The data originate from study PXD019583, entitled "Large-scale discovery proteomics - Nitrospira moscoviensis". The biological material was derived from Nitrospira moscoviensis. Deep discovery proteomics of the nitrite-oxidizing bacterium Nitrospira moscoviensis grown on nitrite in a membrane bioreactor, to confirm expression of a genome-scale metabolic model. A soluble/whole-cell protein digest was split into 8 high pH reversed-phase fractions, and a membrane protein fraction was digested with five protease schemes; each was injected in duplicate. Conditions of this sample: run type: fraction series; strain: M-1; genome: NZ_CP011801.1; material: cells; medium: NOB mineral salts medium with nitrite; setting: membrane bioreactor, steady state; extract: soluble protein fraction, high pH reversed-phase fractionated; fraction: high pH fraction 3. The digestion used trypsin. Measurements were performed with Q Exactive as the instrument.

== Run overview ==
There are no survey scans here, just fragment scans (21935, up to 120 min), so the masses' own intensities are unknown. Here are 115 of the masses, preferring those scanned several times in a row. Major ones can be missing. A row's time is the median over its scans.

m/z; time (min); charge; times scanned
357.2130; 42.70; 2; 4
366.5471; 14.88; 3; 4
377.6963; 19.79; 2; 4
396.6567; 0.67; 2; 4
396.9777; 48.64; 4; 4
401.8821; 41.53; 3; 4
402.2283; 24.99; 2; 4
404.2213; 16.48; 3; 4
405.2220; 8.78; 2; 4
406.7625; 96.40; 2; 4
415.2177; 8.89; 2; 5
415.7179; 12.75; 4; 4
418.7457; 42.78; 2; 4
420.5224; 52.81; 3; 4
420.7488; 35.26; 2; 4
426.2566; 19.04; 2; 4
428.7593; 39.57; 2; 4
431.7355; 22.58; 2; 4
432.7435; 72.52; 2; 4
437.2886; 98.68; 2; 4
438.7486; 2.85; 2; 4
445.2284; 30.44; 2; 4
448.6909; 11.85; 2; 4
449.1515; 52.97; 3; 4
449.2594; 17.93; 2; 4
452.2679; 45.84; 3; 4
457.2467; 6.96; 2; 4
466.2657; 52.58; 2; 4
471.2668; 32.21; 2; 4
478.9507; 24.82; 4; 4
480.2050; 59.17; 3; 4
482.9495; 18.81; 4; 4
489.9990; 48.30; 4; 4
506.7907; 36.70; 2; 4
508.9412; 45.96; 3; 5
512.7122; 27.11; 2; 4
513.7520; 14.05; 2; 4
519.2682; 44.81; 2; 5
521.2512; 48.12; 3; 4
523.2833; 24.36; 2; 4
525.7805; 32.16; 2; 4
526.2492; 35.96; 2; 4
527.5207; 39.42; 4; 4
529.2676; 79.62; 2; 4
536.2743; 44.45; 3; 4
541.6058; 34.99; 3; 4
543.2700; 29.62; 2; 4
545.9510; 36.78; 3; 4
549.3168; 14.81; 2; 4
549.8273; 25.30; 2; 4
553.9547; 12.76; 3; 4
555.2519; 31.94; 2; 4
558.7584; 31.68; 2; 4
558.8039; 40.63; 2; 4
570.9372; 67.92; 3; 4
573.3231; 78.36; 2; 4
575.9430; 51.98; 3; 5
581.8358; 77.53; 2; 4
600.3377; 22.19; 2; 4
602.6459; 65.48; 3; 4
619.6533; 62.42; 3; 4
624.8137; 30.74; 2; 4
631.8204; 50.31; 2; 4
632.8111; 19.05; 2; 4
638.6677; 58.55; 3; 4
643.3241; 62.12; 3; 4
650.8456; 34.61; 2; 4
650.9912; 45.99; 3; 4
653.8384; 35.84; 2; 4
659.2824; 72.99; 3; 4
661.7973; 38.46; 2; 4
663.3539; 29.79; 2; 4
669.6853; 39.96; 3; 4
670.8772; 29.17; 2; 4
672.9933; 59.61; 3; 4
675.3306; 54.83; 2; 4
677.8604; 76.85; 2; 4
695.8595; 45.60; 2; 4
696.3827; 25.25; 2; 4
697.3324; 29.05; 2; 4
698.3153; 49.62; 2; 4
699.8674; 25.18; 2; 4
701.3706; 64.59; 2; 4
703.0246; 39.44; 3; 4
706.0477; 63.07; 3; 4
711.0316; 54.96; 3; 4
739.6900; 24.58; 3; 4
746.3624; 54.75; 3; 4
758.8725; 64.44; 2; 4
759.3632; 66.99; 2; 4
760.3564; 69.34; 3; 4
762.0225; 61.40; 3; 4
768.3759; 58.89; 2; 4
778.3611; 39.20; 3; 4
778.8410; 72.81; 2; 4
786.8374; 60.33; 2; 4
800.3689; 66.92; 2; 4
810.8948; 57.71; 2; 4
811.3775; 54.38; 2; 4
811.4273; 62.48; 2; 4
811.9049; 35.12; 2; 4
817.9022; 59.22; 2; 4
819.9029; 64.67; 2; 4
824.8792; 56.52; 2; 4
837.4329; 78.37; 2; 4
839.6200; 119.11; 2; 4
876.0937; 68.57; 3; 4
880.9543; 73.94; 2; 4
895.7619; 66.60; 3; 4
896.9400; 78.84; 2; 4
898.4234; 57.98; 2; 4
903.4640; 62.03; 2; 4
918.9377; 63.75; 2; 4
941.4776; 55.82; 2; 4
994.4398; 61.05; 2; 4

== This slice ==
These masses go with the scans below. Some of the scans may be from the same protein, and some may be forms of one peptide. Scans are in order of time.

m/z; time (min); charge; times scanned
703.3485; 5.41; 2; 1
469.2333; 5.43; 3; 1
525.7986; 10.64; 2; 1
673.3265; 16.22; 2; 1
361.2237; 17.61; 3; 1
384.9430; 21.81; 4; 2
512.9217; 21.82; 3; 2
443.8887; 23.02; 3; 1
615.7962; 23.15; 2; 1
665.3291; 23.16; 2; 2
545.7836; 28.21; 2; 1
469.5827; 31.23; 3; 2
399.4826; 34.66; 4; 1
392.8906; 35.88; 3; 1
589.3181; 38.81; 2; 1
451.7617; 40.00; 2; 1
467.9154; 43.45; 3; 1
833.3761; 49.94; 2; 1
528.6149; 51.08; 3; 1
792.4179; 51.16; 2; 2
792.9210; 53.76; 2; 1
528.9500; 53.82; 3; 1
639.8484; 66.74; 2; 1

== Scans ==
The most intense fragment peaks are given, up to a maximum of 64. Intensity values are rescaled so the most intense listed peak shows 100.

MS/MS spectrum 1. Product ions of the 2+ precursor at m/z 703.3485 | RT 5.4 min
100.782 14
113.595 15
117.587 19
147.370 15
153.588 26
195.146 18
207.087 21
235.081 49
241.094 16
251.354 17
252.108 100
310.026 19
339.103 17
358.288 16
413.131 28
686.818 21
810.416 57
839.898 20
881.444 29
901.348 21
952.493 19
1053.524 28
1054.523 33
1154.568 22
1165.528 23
Ion assignments:
b2 252.108
y8 810.416
b2-NH3 235.081
y11 isotope 1054.523
y9 881.444
y11 1053.524
y12 1154.568
y10 952.493
First choice: NHTTAAPSGSLHGR 90%

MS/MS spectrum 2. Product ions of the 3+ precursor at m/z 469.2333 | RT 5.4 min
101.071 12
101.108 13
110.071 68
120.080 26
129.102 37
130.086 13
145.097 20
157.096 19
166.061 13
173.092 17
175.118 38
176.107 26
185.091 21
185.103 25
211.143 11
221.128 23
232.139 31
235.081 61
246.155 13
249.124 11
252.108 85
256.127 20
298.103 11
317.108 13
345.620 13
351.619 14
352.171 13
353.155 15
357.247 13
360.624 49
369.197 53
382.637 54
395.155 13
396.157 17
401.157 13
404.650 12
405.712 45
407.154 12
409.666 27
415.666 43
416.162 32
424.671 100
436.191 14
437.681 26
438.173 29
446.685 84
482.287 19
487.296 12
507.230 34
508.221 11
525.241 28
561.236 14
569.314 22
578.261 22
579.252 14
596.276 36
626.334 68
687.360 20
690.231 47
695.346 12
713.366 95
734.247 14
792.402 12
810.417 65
Ion assignments:
y7 713.366
b2 252.108
y6 626.334
imm H 110.071
y8 810.417
b2-NH3 235.081
y3 369.197
y8++ 405.712
y1 175.118
b6 596.276
b5-H2O 507.230
y2 232.139
b5 525.241
y3++ 185.103
y5 569.314
b6-H2O 578.261
int. PS 185.091
int. APS 256.127
int. TA-CO 145.097
y4 482.287
int. PS-CO 157.096
int. TA 173.092
b3 353.155
b6-NH3 579.252
b4-H2O 436.191
y3-NH3 352.171
y8-H2O 792.402
First choice: NHTTAAPSGSLHGR 99%

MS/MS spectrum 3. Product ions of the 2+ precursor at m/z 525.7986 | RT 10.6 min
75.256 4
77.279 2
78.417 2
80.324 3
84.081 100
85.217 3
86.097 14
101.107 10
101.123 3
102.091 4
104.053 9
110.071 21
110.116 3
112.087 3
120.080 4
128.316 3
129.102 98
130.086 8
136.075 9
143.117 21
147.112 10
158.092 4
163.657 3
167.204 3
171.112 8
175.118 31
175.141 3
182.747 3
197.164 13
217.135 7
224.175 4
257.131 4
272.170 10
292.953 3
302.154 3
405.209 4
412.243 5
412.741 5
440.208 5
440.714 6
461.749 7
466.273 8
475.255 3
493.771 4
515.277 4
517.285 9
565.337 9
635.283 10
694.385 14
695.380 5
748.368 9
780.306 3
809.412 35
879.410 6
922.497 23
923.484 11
Ion assignments:
imm K-NH3 84.081
y6 809.412
y1 175.118
y7 922.497
imm L/I 86.097
y5 694.385
a1 101.107
y4 565.337
precursor-NH3++ 517.285
imm Y 136.075
y3 466.273
y7++ 461.749
b2-H2O 224.175
y6++ 405.209
y1-NH3 158.092
imm R-NH3 112.087
First choice: KLDEVYKR 99%

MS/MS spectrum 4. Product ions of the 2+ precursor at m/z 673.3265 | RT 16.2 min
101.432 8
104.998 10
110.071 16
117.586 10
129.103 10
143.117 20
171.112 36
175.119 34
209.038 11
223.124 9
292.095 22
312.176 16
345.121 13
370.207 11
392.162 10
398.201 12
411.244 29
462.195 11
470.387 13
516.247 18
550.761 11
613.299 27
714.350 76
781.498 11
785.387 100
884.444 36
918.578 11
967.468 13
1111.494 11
Ion assignments:
y7 785.387
y6 714.350
b2 171.112
y8 884.444
y1 175.119
y3 411.244
y5 613.299
int. GSM[Oxidation] 292.095
a2 143.117
y9++ 516.247
y2 312.176
imm H 110.071
b5-CH4SO 398.201
b5 462.195
y10-H2O++ 550.761
First choice: VAGSM[Oxidation]VATSDVHR 99%

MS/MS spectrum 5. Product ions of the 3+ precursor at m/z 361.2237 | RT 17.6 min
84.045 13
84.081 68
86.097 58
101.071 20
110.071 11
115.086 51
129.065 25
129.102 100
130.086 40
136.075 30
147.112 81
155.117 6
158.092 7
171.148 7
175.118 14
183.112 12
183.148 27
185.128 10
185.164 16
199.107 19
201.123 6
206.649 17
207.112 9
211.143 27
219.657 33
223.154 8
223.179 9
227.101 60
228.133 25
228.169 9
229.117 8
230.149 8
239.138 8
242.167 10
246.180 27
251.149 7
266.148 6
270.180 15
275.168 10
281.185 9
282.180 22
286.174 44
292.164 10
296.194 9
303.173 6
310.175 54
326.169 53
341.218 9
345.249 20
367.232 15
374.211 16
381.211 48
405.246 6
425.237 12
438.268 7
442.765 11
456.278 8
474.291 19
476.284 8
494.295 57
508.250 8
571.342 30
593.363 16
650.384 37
Ion assignments:
y1-H2O 129.102
y1 147.112
imm K-NH3 84.081
imm L/I 86.097
b5-NH3 494.295
b3-NH3 310.175
int. PEV 326.169
y5++ 286.174
y1-NH3 130.086
y5 571.342
y2 246.180
int. PLA 282.180
y3 345.249
y4 474.291
imm E-H2O 84.045
int. PEVV 425.237
y2-H2O 228.169
y4-H2O 456.278
b2 230.149
First choice: TKPLAPEVVK 99%

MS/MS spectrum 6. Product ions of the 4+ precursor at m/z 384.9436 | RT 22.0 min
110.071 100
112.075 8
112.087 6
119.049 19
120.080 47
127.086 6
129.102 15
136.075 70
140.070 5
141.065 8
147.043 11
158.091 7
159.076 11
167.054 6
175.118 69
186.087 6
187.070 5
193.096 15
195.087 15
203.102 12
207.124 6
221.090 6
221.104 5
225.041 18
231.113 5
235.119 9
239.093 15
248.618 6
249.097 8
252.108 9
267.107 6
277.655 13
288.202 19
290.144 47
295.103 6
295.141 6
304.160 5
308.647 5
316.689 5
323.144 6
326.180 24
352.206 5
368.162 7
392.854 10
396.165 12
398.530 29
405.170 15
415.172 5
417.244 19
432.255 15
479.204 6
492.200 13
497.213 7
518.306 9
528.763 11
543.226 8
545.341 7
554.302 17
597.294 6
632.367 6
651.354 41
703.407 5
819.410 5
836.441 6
Ion assignments:
imm H 110.071
imm Y 136.075
y1 175.118
y5 651.354
y10+++ 398.530
y5++ 326.180
y3 417.244
y2 288.202
y4 554.302
int. HG 195.087
int. GY-CO 193.096
y4++ 277.655
y9++ 528.763
int. PH 235.119
int. EH-H2O 249.097
y1-NH3 158.091
int. EH 267.107
int. GQ 186.087
int. GY 221.090
int. PH-CO 207.124
imm R-NH3 112.087
y10++ 597.294
y7 836.441
y7-NH3 819.410
int. HGYG 415.172
First choice: LTEHGYGQPHELR 99%

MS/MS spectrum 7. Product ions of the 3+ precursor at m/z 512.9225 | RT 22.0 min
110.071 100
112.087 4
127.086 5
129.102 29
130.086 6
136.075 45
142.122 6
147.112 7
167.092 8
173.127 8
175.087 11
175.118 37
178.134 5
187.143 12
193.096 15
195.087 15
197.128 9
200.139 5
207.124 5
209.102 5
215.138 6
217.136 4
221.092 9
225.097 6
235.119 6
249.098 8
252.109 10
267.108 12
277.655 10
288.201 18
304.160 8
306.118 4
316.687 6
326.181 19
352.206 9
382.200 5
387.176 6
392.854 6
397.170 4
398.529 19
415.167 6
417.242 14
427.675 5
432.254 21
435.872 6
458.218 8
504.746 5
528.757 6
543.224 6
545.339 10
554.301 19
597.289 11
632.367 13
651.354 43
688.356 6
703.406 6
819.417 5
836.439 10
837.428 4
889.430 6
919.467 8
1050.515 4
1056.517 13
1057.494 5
The same neutral mass as scan 6, in a different charge state and at about the same time. Shared peaks include scan 6's y4, y4++, y5, y5++, y7, y9++, y10++ and y10+++.
Ion assignments:
imm H 110.071
imm Y 136.075
y5 651.354
y1 175.118
y5++ 326.181
y10+++ 398.529
y4 554.301
y2 288.201
int. HG 195.087
int. GY-CO 193.096
y3 417.242
y9 1056.517
a2 187.143
int. EH 267.108
y10++ 597.289
y7 836.439
y4++ 277.655
int. GY 221.092
b2-H2O 197.128
int. EH-H2O 249.098
int. HG-CO 167.092
y9++ 528.757
int. PH 235.119
b2 215.138
int. HGYG 415.167
int. PH-CO 207.124
imm R-NH3 112.087
First choice: LTEHGYGQPHELR 99%

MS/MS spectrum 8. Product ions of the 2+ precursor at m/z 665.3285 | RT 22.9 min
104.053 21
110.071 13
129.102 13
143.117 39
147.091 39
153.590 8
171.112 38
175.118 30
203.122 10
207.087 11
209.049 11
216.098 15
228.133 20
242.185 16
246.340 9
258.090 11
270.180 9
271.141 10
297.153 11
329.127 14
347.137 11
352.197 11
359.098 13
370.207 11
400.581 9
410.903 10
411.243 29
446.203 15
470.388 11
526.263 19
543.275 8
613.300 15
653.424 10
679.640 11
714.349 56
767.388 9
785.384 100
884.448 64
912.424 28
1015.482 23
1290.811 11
Compared with scan 4, this peptide measures about 16.00 Da lighter. The peaks in common include scan 4's b2, y1, y3, y5, y6, y7 and y8. Shifted by that mass: that scan's b5 to 446.203.
Ion assignments:
y7 785.384
y8 884.448
y6 714.349
a2 143.117
b2 171.112
y1 175.118
y3 411.243
y9 1015.482
imm M 104.053
b3 228.133
y4 526.263
int. AGS 216.098
b5 446.203
y5 613.300
imm H 110.071
int. AGSM 347.137
b4-H2O 297.153
y7-H2O 767.388
First choice: VAGSMVATSDVHR 99%

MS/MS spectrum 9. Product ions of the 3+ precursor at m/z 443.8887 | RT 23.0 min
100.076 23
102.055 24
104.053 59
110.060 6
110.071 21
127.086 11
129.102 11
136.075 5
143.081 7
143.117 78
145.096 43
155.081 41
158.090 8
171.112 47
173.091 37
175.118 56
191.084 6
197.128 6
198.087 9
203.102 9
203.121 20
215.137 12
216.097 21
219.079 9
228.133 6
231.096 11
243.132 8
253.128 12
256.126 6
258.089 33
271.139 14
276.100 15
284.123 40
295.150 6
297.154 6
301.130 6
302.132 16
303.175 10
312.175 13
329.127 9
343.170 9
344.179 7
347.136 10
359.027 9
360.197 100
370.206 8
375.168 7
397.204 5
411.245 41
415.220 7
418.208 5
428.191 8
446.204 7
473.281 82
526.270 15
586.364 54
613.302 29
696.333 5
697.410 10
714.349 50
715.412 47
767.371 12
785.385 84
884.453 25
The same neutral mass as scan 8, in a different charge state and at about the same time. Shared peaks include that scan's b5, y1, y3, y4, y5, y6, y7 and y8.
Ion assignments:
y7 785.385
a2 143.117
imm M 104.053
y1 175.118
y6 714.349
b2 171.112
int. AT-CO 145.096
int. AT-H2O 155.081
y3 411.245
int. SDV-H2O 284.123
int. AT 173.091
int. GSM-H2O 258.089
y5 613.302
y8 884.453
int. AGS 216.097
imm H 110.071
int. SDV 302.132
int. GSM 276.100
y4 526.270
y2 312.175
y7-H2O 767.371
int. AGSM 347.136
int. SM 219.079
int. AGS-H2O 198.087
y1-NH3 158.090
b5-H2O 428.191
b5 446.204
int. GSMV 375.168
int. SM-CO 191.084
y2-NH3 295.150
b3 228.133
b4-H2O 297.154
a5 418.208
y6-H2O 696.333
First choice: VAGSMVATSDVHR 99%

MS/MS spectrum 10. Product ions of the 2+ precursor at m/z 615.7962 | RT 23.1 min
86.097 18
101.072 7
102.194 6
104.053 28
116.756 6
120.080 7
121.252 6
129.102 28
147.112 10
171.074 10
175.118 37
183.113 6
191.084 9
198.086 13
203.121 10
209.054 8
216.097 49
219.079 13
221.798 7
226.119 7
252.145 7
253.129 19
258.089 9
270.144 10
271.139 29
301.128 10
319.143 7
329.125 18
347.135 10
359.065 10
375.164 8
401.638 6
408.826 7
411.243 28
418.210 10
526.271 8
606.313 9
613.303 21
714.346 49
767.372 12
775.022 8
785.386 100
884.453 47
Relative to scan 8, the neutral mass is about 99.06 Da lighter. The peaks in common include scan 8's y1, y3, y4, y5, y6, y7 and y8. Shifted by that mass: that scan's b5 to 347.135 (b4 here).
Ion assignments:
y7 785.386
b3 216.097
y6 714.346
y8 884.453
y1 175.118
imm M 104.053
y3 411.243
y5 613.303
b4-H2O 329.125
b3-H2O 198.086
int. SM 219.079
y7-H2O 767.372
b4 347.135
int. SM-CO 191.084
y4 526.271
a4 319.143
a2 101.072
First choice: AGSMVATSDVHR 99%

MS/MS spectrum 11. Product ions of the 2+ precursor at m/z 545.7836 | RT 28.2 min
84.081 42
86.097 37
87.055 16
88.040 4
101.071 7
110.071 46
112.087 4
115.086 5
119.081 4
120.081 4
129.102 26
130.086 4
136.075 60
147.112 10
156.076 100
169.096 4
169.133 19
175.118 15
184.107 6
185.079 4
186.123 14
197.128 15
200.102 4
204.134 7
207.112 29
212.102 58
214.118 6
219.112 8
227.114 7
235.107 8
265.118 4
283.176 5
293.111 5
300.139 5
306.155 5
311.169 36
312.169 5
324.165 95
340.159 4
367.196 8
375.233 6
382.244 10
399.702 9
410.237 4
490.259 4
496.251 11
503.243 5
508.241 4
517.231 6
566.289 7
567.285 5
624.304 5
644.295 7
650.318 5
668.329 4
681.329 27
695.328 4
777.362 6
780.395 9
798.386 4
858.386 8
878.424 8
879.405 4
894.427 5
Ion assignments:
y1 156.076
y3 324.165
int. PN 212.102
imm H 110.071
b3 311.169
y8 681.329
a2 169.133
imm N 87.055
b2 197.128
int. NV-CO 186.123
y11++ 496.251
a4 382.244
y9 780.395
y2 227.114
int. NV 214.118
int. PN-CO 184.107
y7 624.304
a3 283.176
b8-H2O 650.318
y10 894.427
y3-H2O 306.155
y6 567.285
b8 668.329
b4 410.237
int. PA 169.096
First choice: VPNVGGGSVPAH 99%

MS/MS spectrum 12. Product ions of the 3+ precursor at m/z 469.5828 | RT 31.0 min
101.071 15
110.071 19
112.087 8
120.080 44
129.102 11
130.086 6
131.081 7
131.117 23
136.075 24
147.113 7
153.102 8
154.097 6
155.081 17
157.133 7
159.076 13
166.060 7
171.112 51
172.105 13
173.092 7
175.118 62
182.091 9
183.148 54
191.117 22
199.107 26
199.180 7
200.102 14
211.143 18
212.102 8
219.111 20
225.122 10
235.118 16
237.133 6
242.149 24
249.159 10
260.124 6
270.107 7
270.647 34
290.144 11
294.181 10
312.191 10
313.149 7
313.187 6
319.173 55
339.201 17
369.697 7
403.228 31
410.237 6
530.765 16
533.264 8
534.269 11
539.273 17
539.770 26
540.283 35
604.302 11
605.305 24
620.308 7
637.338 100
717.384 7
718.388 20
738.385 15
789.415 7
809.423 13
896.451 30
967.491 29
Ion assignments:
y5 637.338
y1 175.118
y5++ 319.173
int. PL-CO 183.148
a2 171.112
y4 540.283
y4++ 270.647
y3 403.228
y8 896.451
y9 967.491
b2 199.107
y10-NH3++ 539.770
int. LQ 242.149
imm H 110.071
int. PL 211.143
int. AT-H2O 155.081
int. PLQ 339.201
y10-H2O++ 539.273
int. PH 235.118
y6 738.385
imm Q 101.071
int. QA 200.102
int. AS 159.076
int. QA-CO 172.105
y7 809.423
y2 290.144
b3-H2O 294.181
b3 312.191
imm R-NH3 112.087
int. AS-CO 131.081
int. AT 173.092
y6++ 369.697
y5-NH3 620.308
int. PLQA 410.237
int. LQA 313.187
int. SAT 260.124
First choice: TPLQASATPHLDR 99%

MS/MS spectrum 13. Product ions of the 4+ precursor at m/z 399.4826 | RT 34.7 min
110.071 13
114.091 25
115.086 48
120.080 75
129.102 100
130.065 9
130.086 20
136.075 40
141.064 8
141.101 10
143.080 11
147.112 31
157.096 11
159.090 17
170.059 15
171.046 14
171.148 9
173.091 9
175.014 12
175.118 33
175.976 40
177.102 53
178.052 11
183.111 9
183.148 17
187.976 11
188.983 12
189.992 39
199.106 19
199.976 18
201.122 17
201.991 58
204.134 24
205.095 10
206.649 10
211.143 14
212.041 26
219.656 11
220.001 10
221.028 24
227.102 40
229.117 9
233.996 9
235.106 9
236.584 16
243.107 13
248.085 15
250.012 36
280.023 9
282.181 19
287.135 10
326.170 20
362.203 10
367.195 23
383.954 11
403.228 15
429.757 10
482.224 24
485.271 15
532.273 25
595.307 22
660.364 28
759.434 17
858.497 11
Compared with scan 5, this peptide measures about 513.25 Da heavier. Shifted by that mass: that scan's y1 to 660.364 (y5 here), y2 to 759.434 (y6 here), y3 to 858.497 (y7 here).
Ion assignments:
y1 175.118
y5 660.364
y4 532.273
y6 759.434
y3 403.228
y8-H2O++ 485.271
y7 858.497
y9+++ 362.203
y2-NH3 287.135
y7++ 429.757
First choice: TKPLAPEVVKEVER 90%

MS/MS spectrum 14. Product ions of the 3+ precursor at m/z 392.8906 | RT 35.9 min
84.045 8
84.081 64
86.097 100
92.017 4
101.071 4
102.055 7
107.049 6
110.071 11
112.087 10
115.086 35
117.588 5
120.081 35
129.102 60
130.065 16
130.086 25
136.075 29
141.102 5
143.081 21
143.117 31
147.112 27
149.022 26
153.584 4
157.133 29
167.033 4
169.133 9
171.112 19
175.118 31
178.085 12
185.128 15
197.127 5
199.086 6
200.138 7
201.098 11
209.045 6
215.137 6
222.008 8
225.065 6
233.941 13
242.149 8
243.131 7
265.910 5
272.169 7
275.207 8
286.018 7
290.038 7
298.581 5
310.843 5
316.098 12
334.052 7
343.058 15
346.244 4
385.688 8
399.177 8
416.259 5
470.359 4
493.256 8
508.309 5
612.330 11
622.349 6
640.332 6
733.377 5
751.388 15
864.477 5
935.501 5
Ion assignments:
imm L/I 86.097
imm K-NH3 84.081
y1-H2O 129.102
imm F 120.081
a2 115.086
y1 147.112
y1-NH3 130.086
b2 143.081
y6 751.388
b3 242.149
imm E-H2O 84.045
y2 275.207
imm E 102.055
y5 622.349
y7 864.477
y6-H2O 733.377
y3 346.244
First choice: AAVALEEFAKK 99%

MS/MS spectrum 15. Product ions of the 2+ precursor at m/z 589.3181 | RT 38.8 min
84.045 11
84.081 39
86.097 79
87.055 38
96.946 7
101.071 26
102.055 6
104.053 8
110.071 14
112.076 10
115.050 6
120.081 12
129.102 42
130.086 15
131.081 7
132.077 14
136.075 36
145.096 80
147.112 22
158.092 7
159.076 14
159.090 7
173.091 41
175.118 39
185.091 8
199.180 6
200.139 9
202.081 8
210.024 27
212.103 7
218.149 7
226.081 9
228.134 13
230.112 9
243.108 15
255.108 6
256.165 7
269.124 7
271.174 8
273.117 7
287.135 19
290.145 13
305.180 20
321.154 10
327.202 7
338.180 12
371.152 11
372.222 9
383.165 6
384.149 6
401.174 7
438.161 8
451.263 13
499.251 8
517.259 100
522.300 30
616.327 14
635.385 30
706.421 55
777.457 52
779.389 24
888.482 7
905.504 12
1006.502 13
Ion assignments:
imm L/I 86.097
y6 706.421
y7 777.457
y1 175.118
imm N 87.055
imm Y 136.075
y5 635.385
y4 522.300
imm Q 101.071
b2 159.076
y3 451.263
y8 905.504
y2 338.180
imm Q-NH3 84.045
y2-NH3 321.154
a2 131.081
b4 401.174
y1-NH3 158.092
y8-NH3 888.482
b3 273.117
int. AALA 327.202
int. AAL 256.165
b3-H2O 255.108
b4-NH3 384.149
b4-H2O 383.165
First choice: ASNQAALALYR 99%
Likely co-fragmented peptide: TAGGIYVPDSAK/2 at m/z 589.80, with y1 147.112, b2 173.091, y2 218.149, b3 230.112, b4 287.135, y3 305.180, y5 517.259, y6 616.327, y7 779.389

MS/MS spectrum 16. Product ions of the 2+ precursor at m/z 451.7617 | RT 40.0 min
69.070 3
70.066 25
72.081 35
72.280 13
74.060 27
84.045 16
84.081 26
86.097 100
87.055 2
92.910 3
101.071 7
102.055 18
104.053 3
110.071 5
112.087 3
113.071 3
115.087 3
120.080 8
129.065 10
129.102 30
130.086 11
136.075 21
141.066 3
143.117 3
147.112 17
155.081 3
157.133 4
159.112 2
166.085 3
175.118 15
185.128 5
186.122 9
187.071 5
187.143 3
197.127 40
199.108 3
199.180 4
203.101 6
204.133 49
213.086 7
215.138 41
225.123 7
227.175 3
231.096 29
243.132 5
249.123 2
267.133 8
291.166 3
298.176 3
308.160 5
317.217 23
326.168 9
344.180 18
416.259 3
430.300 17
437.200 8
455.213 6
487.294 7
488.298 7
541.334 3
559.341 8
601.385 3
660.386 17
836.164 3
Ion assignments:
imm L/I 86.097
y2 204.133
a2 215.138
y1-H2O 129.102
int. TE 231.096
imm T 74.060
imm K-NH3 84.081
y3 317.217
a1 102.055
b3 344.180
y1 147.112
y4 430.300
y6 660.386
imm E-H2O 84.045
y1-NH3 130.086
b3-H2O 326.168
y2-H2O 186.122
y5 559.341
int. TE-H2O 213.086
b2-H2O 225.123
b4-H2O 455.213
int. TE-CO 203.101
b2 243.132
int. LI-CO 199.180
int. LI 227.175
y5-H2O 541.334
First choice: EITELIGK 99%

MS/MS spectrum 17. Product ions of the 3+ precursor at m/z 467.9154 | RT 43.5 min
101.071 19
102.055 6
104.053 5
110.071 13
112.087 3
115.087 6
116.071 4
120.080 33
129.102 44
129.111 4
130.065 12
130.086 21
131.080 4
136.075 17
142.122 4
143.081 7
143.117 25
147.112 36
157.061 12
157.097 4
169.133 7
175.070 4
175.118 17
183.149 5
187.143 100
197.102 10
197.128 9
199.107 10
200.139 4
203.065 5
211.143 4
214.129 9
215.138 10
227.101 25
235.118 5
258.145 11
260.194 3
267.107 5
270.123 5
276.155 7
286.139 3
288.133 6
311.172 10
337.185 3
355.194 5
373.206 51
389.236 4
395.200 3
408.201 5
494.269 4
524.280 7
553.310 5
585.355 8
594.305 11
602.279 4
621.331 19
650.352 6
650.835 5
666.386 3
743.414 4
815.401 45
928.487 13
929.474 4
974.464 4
Ion assignments:
a2 187.143
y3 373.206
y1-H2O 129.102
y1 147.112
imm F 120.080
y1-NH3 130.086
y10++ 594.305
y2-H2O 258.145
b2 215.138
b2-H2O 197.128
y2 276.155
imm E 102.055
y3-H2O 355.194
int. PIEFD 602.279
imm R-NH3 112.087
First choice: TLGRPIEFDPEK 90%

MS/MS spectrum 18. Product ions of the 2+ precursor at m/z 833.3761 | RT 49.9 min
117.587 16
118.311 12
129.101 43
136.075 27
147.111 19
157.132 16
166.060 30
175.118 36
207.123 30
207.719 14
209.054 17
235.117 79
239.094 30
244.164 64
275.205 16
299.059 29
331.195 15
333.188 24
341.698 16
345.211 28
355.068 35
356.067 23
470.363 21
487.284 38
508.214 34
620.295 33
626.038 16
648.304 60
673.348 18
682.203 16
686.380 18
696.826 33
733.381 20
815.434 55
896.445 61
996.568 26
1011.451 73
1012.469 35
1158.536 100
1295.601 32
Ion assignments:
y10 1158.536
y8 896.445
y11++ 648.304
y1 175.118
b5 508.214
y12++ 696.826
y6 620.295
y11 1295.601
imm Y 136.075
y3 333.188
y7 733.381
First choice: GDTPHFDYISAEASR 99%

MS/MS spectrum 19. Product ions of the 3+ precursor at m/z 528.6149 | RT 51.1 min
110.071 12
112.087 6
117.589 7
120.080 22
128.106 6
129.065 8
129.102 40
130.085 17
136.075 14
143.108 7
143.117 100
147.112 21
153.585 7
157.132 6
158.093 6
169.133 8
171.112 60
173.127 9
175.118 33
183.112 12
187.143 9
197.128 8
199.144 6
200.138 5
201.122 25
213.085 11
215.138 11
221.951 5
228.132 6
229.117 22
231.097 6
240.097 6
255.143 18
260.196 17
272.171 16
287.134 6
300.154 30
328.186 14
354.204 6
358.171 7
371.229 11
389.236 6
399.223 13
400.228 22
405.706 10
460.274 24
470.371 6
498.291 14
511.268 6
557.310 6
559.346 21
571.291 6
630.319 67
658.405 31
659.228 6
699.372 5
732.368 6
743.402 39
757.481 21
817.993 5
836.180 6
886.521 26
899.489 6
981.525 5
Ion assignments:
y5 630.319
y6 743.402
y1 175.118
b2 201.122
y3 400.228
y2-NH3 255.143
y2 272.171
b2-H2O 183.112
int. GVIT 371.229
a2 173.127
int. TQGA 358.171
int. TQG 287.134
imm R-NH3 112.087
y1-NH3 158.093
y8 899.489
First choice: VTQGALDGVITEQPR 99%
Likely co-fragmented peptide: AVEVVVAELK/2 at m/z 528.82, with y1 147.112, b2 171.112, y2 260.196, b3 300.154, y3 389.236, b4 399.223, y4 460.274, b5 498.291, y5 559.346, y7 757.481, y8 886.521

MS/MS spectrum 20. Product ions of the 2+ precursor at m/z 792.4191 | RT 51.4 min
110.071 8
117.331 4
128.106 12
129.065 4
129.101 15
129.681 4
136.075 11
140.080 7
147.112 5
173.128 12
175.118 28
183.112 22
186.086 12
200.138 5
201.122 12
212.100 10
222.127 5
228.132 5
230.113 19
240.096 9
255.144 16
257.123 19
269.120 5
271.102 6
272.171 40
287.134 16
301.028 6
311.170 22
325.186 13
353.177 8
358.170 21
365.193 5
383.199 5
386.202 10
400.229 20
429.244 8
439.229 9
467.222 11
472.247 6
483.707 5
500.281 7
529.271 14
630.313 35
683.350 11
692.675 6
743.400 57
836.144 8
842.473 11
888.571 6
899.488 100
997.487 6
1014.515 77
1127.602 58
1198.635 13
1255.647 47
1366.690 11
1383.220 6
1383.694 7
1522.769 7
The same neutral mass as scan 19, at another charge and at about the same time. Shared peaks include scan 19's b2, y1, y2, y3, y5, y6 and y8.
Ion assignments:
y8 899.488
y9 1014.515
y10 1127.602
y6 743.400
y12 1255.647
y2 272.171
y5 630.313
y1 175.118
b2-H2O 183.112
b3-H2O 311.170
int. TQGA 358.170
y3 400.229
int. QGA 257.123
int. TQ 230.113
int. TQG 287.134
y2-NH3 255.144
y4 529.271
y11 1198.635
b2 201.122
a2 173.128
int. QG 186.086
y7 842.473
y13-H2O++ 683.350
y13-NH3 1366.690
int. TQ-H2O 212.100
b4 386.202
b5-H2O 439.229
y9-NH3 997.487
y3-NH3 383.199
int. GA 129.065
First choice: VTQGALDGVITEQPR 99%

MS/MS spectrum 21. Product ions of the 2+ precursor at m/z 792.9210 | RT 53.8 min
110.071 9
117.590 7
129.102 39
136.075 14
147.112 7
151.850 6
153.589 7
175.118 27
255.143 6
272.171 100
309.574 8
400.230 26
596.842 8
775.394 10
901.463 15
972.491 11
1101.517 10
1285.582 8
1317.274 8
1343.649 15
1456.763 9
Ion assignments:
y1 175.118
y4 400.230
y12 1343.649
y8 901.463
y9 972.491
y10 1101.517
y13 1456.763
First choice: KILEEAMQLEPGAR 99%

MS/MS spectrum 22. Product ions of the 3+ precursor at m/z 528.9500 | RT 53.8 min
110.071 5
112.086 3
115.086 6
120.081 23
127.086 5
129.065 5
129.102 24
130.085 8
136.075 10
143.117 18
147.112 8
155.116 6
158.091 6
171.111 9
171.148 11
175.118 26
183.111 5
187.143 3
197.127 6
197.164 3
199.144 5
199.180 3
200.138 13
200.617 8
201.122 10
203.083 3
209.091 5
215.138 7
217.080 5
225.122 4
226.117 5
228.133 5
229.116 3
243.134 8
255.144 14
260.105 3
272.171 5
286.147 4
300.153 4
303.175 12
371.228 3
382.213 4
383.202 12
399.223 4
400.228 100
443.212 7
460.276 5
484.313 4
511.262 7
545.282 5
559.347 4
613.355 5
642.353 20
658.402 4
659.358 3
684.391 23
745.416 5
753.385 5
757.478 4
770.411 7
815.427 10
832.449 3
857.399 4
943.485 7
Ion assignments:
y4 400.228
y1 175.118
b6 684.391
y6 642.353
y4-NH3 383.202
y3 303.175
b7 815.427
y4++ 200.617
int. LE 243.134
y7 770.411
b8 943.485
int. LE-CO 215.138
y5-H2O 511.262
int. LEEA 443.212
y1-NH3 158.091
int. PGA 226.117
b5 613.355
y7-NH3 753.385
int. GA 129.065
int. LE-H2O 225.122
y3-NH3 286.147
b4 484.313
int. AM 203.083
imm R-NH3 112.086
int. MQ 260.105
First choice: KILEEAMQLEPGAR 99%

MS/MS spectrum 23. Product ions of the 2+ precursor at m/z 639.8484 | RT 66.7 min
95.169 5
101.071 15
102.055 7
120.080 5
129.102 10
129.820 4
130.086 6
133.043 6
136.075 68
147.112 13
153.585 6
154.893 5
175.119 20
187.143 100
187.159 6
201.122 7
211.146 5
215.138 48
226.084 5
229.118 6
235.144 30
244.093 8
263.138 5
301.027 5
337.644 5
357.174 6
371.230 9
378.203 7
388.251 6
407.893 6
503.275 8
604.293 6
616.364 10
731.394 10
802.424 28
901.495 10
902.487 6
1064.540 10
Ion assignments:
a2 187.143
imm Y 136.075
b2 215.138
int. YV-CO 235.144
y7 802.424
imm Q 101.071
y1 147.112
y1-H2O 129.102
y6 731.394
y5 616.364
y8 901.495
y3-NH3 371.230
y4 503.275
int. DQ 244.093
b3 378.203
int. DL-CO 201.122
int. LDQ 357.174
y3 388.251
y1-NH3 130.086
int. DL 229.118
int. YV 263.138
First choice: TLYVADLDQLK 99%

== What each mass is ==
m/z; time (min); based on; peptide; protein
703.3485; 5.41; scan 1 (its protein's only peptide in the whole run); NHTTAAPSGSLHGR; Uncharacterized protein (A0A0K2G8A3) (rests on one peptide)
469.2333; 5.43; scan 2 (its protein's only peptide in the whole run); NHTTAAPSGSLHGR; Uncharacterized protein (A0A0K2G8A3) (rests on one peptide)
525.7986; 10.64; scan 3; KLDEVYKR; Putative restriction endonuclease domain-containing protein (A0A0K2GFC9)
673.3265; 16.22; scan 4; VAGSM[Oxidation]VATSDVHR; apgM
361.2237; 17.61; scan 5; TKPLAPEVVK; gpo
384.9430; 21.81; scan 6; LTEHGYGQPHELR; Putative restriction endonuclease domain-containing protein (A0A0K2GFC9)
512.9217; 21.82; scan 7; LTEHGYGQPHELR; Putative restriction endonuclease domain-containing protein (A0A0K2GFC9)
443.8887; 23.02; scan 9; VAGSMVATSDVHR; apgM
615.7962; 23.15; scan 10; AGSMVATSDVHR; apgM
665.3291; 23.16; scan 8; VAGSMVATSDVHR; apgM
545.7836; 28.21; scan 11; VPNVGGGSVPAH; rimI
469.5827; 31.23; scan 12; TPLQASATPHLDR; apgM
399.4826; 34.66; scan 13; TKPLAPEVVKEVER; gpo
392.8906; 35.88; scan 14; AAVALEEFAKK; apgM
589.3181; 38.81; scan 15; ASNQAALALYR; rimI
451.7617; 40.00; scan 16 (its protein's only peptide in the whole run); EITELIGK; cysK (rests on one peptide)
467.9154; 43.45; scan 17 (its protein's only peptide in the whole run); TLGRPIEFDPEK; DNA-binding transcriptional regulator, tetR-type (A0A0K2GI50) (rests on one peptide)
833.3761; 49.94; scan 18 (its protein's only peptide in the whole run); GDTPHFDYISAEASR; ribE (rests on one peptide)
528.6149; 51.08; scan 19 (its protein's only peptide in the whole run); VTQGALDGVITEQPR; dITP/XTP pyrophosphatase (A0A0K2GDU1) (rests on one peptide)
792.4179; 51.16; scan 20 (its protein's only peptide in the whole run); VTQGALDGVITEQPR; dITP/XTP pyrophosphatase (A0A0K2GDU1) (rests on one peptide)
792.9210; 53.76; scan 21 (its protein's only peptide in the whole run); KILEEAMQLEPGAR; Addiction module antitoxin RelB (A0A0K2GBQ8) (rests on one peptide)
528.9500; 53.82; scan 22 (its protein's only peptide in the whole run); KILEEAMQLEPGAR; Addiction module antitoxin RelB (A0A0K2GBQ8) (rests on one peptide)
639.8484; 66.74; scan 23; TLYVADLDQLK; SMP-30/Gluconolactonase/LRE-like region domain-containing protein (A0A0K2G820)

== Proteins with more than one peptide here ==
- Scans 3, 6 and 7: 2 peptides of Putative restriction endonuclease domain-containing protein (NITMOv2_3269, A0A0K2GFC9). These scans cover residues 115-122 and 148-160 of its 184 residues.
- Scans 4, 8, 9, 10, 12 and 14: 4 peptides of Putative 2,3-bisphosphoglycerate-independent phosphoglycerate mutase (apgM, A0A0K2GIS0). These scans cover residues 23-35, 248-260 and 285-295 of its 403 residues.
- Scans 5 and 13: 2 peptides of Glutathione peroxidase (gpo, A0A0K2GAD2). These scans cover residues 178-191 of its 196 residues.
- Scans 11 and 15: 2 peptides of Ribosomal-protein-alanine N-acetyltransferase (rimI, A0A0K2GAC1). These scans cover residues 117-127 and 167-178 of its 178 residues.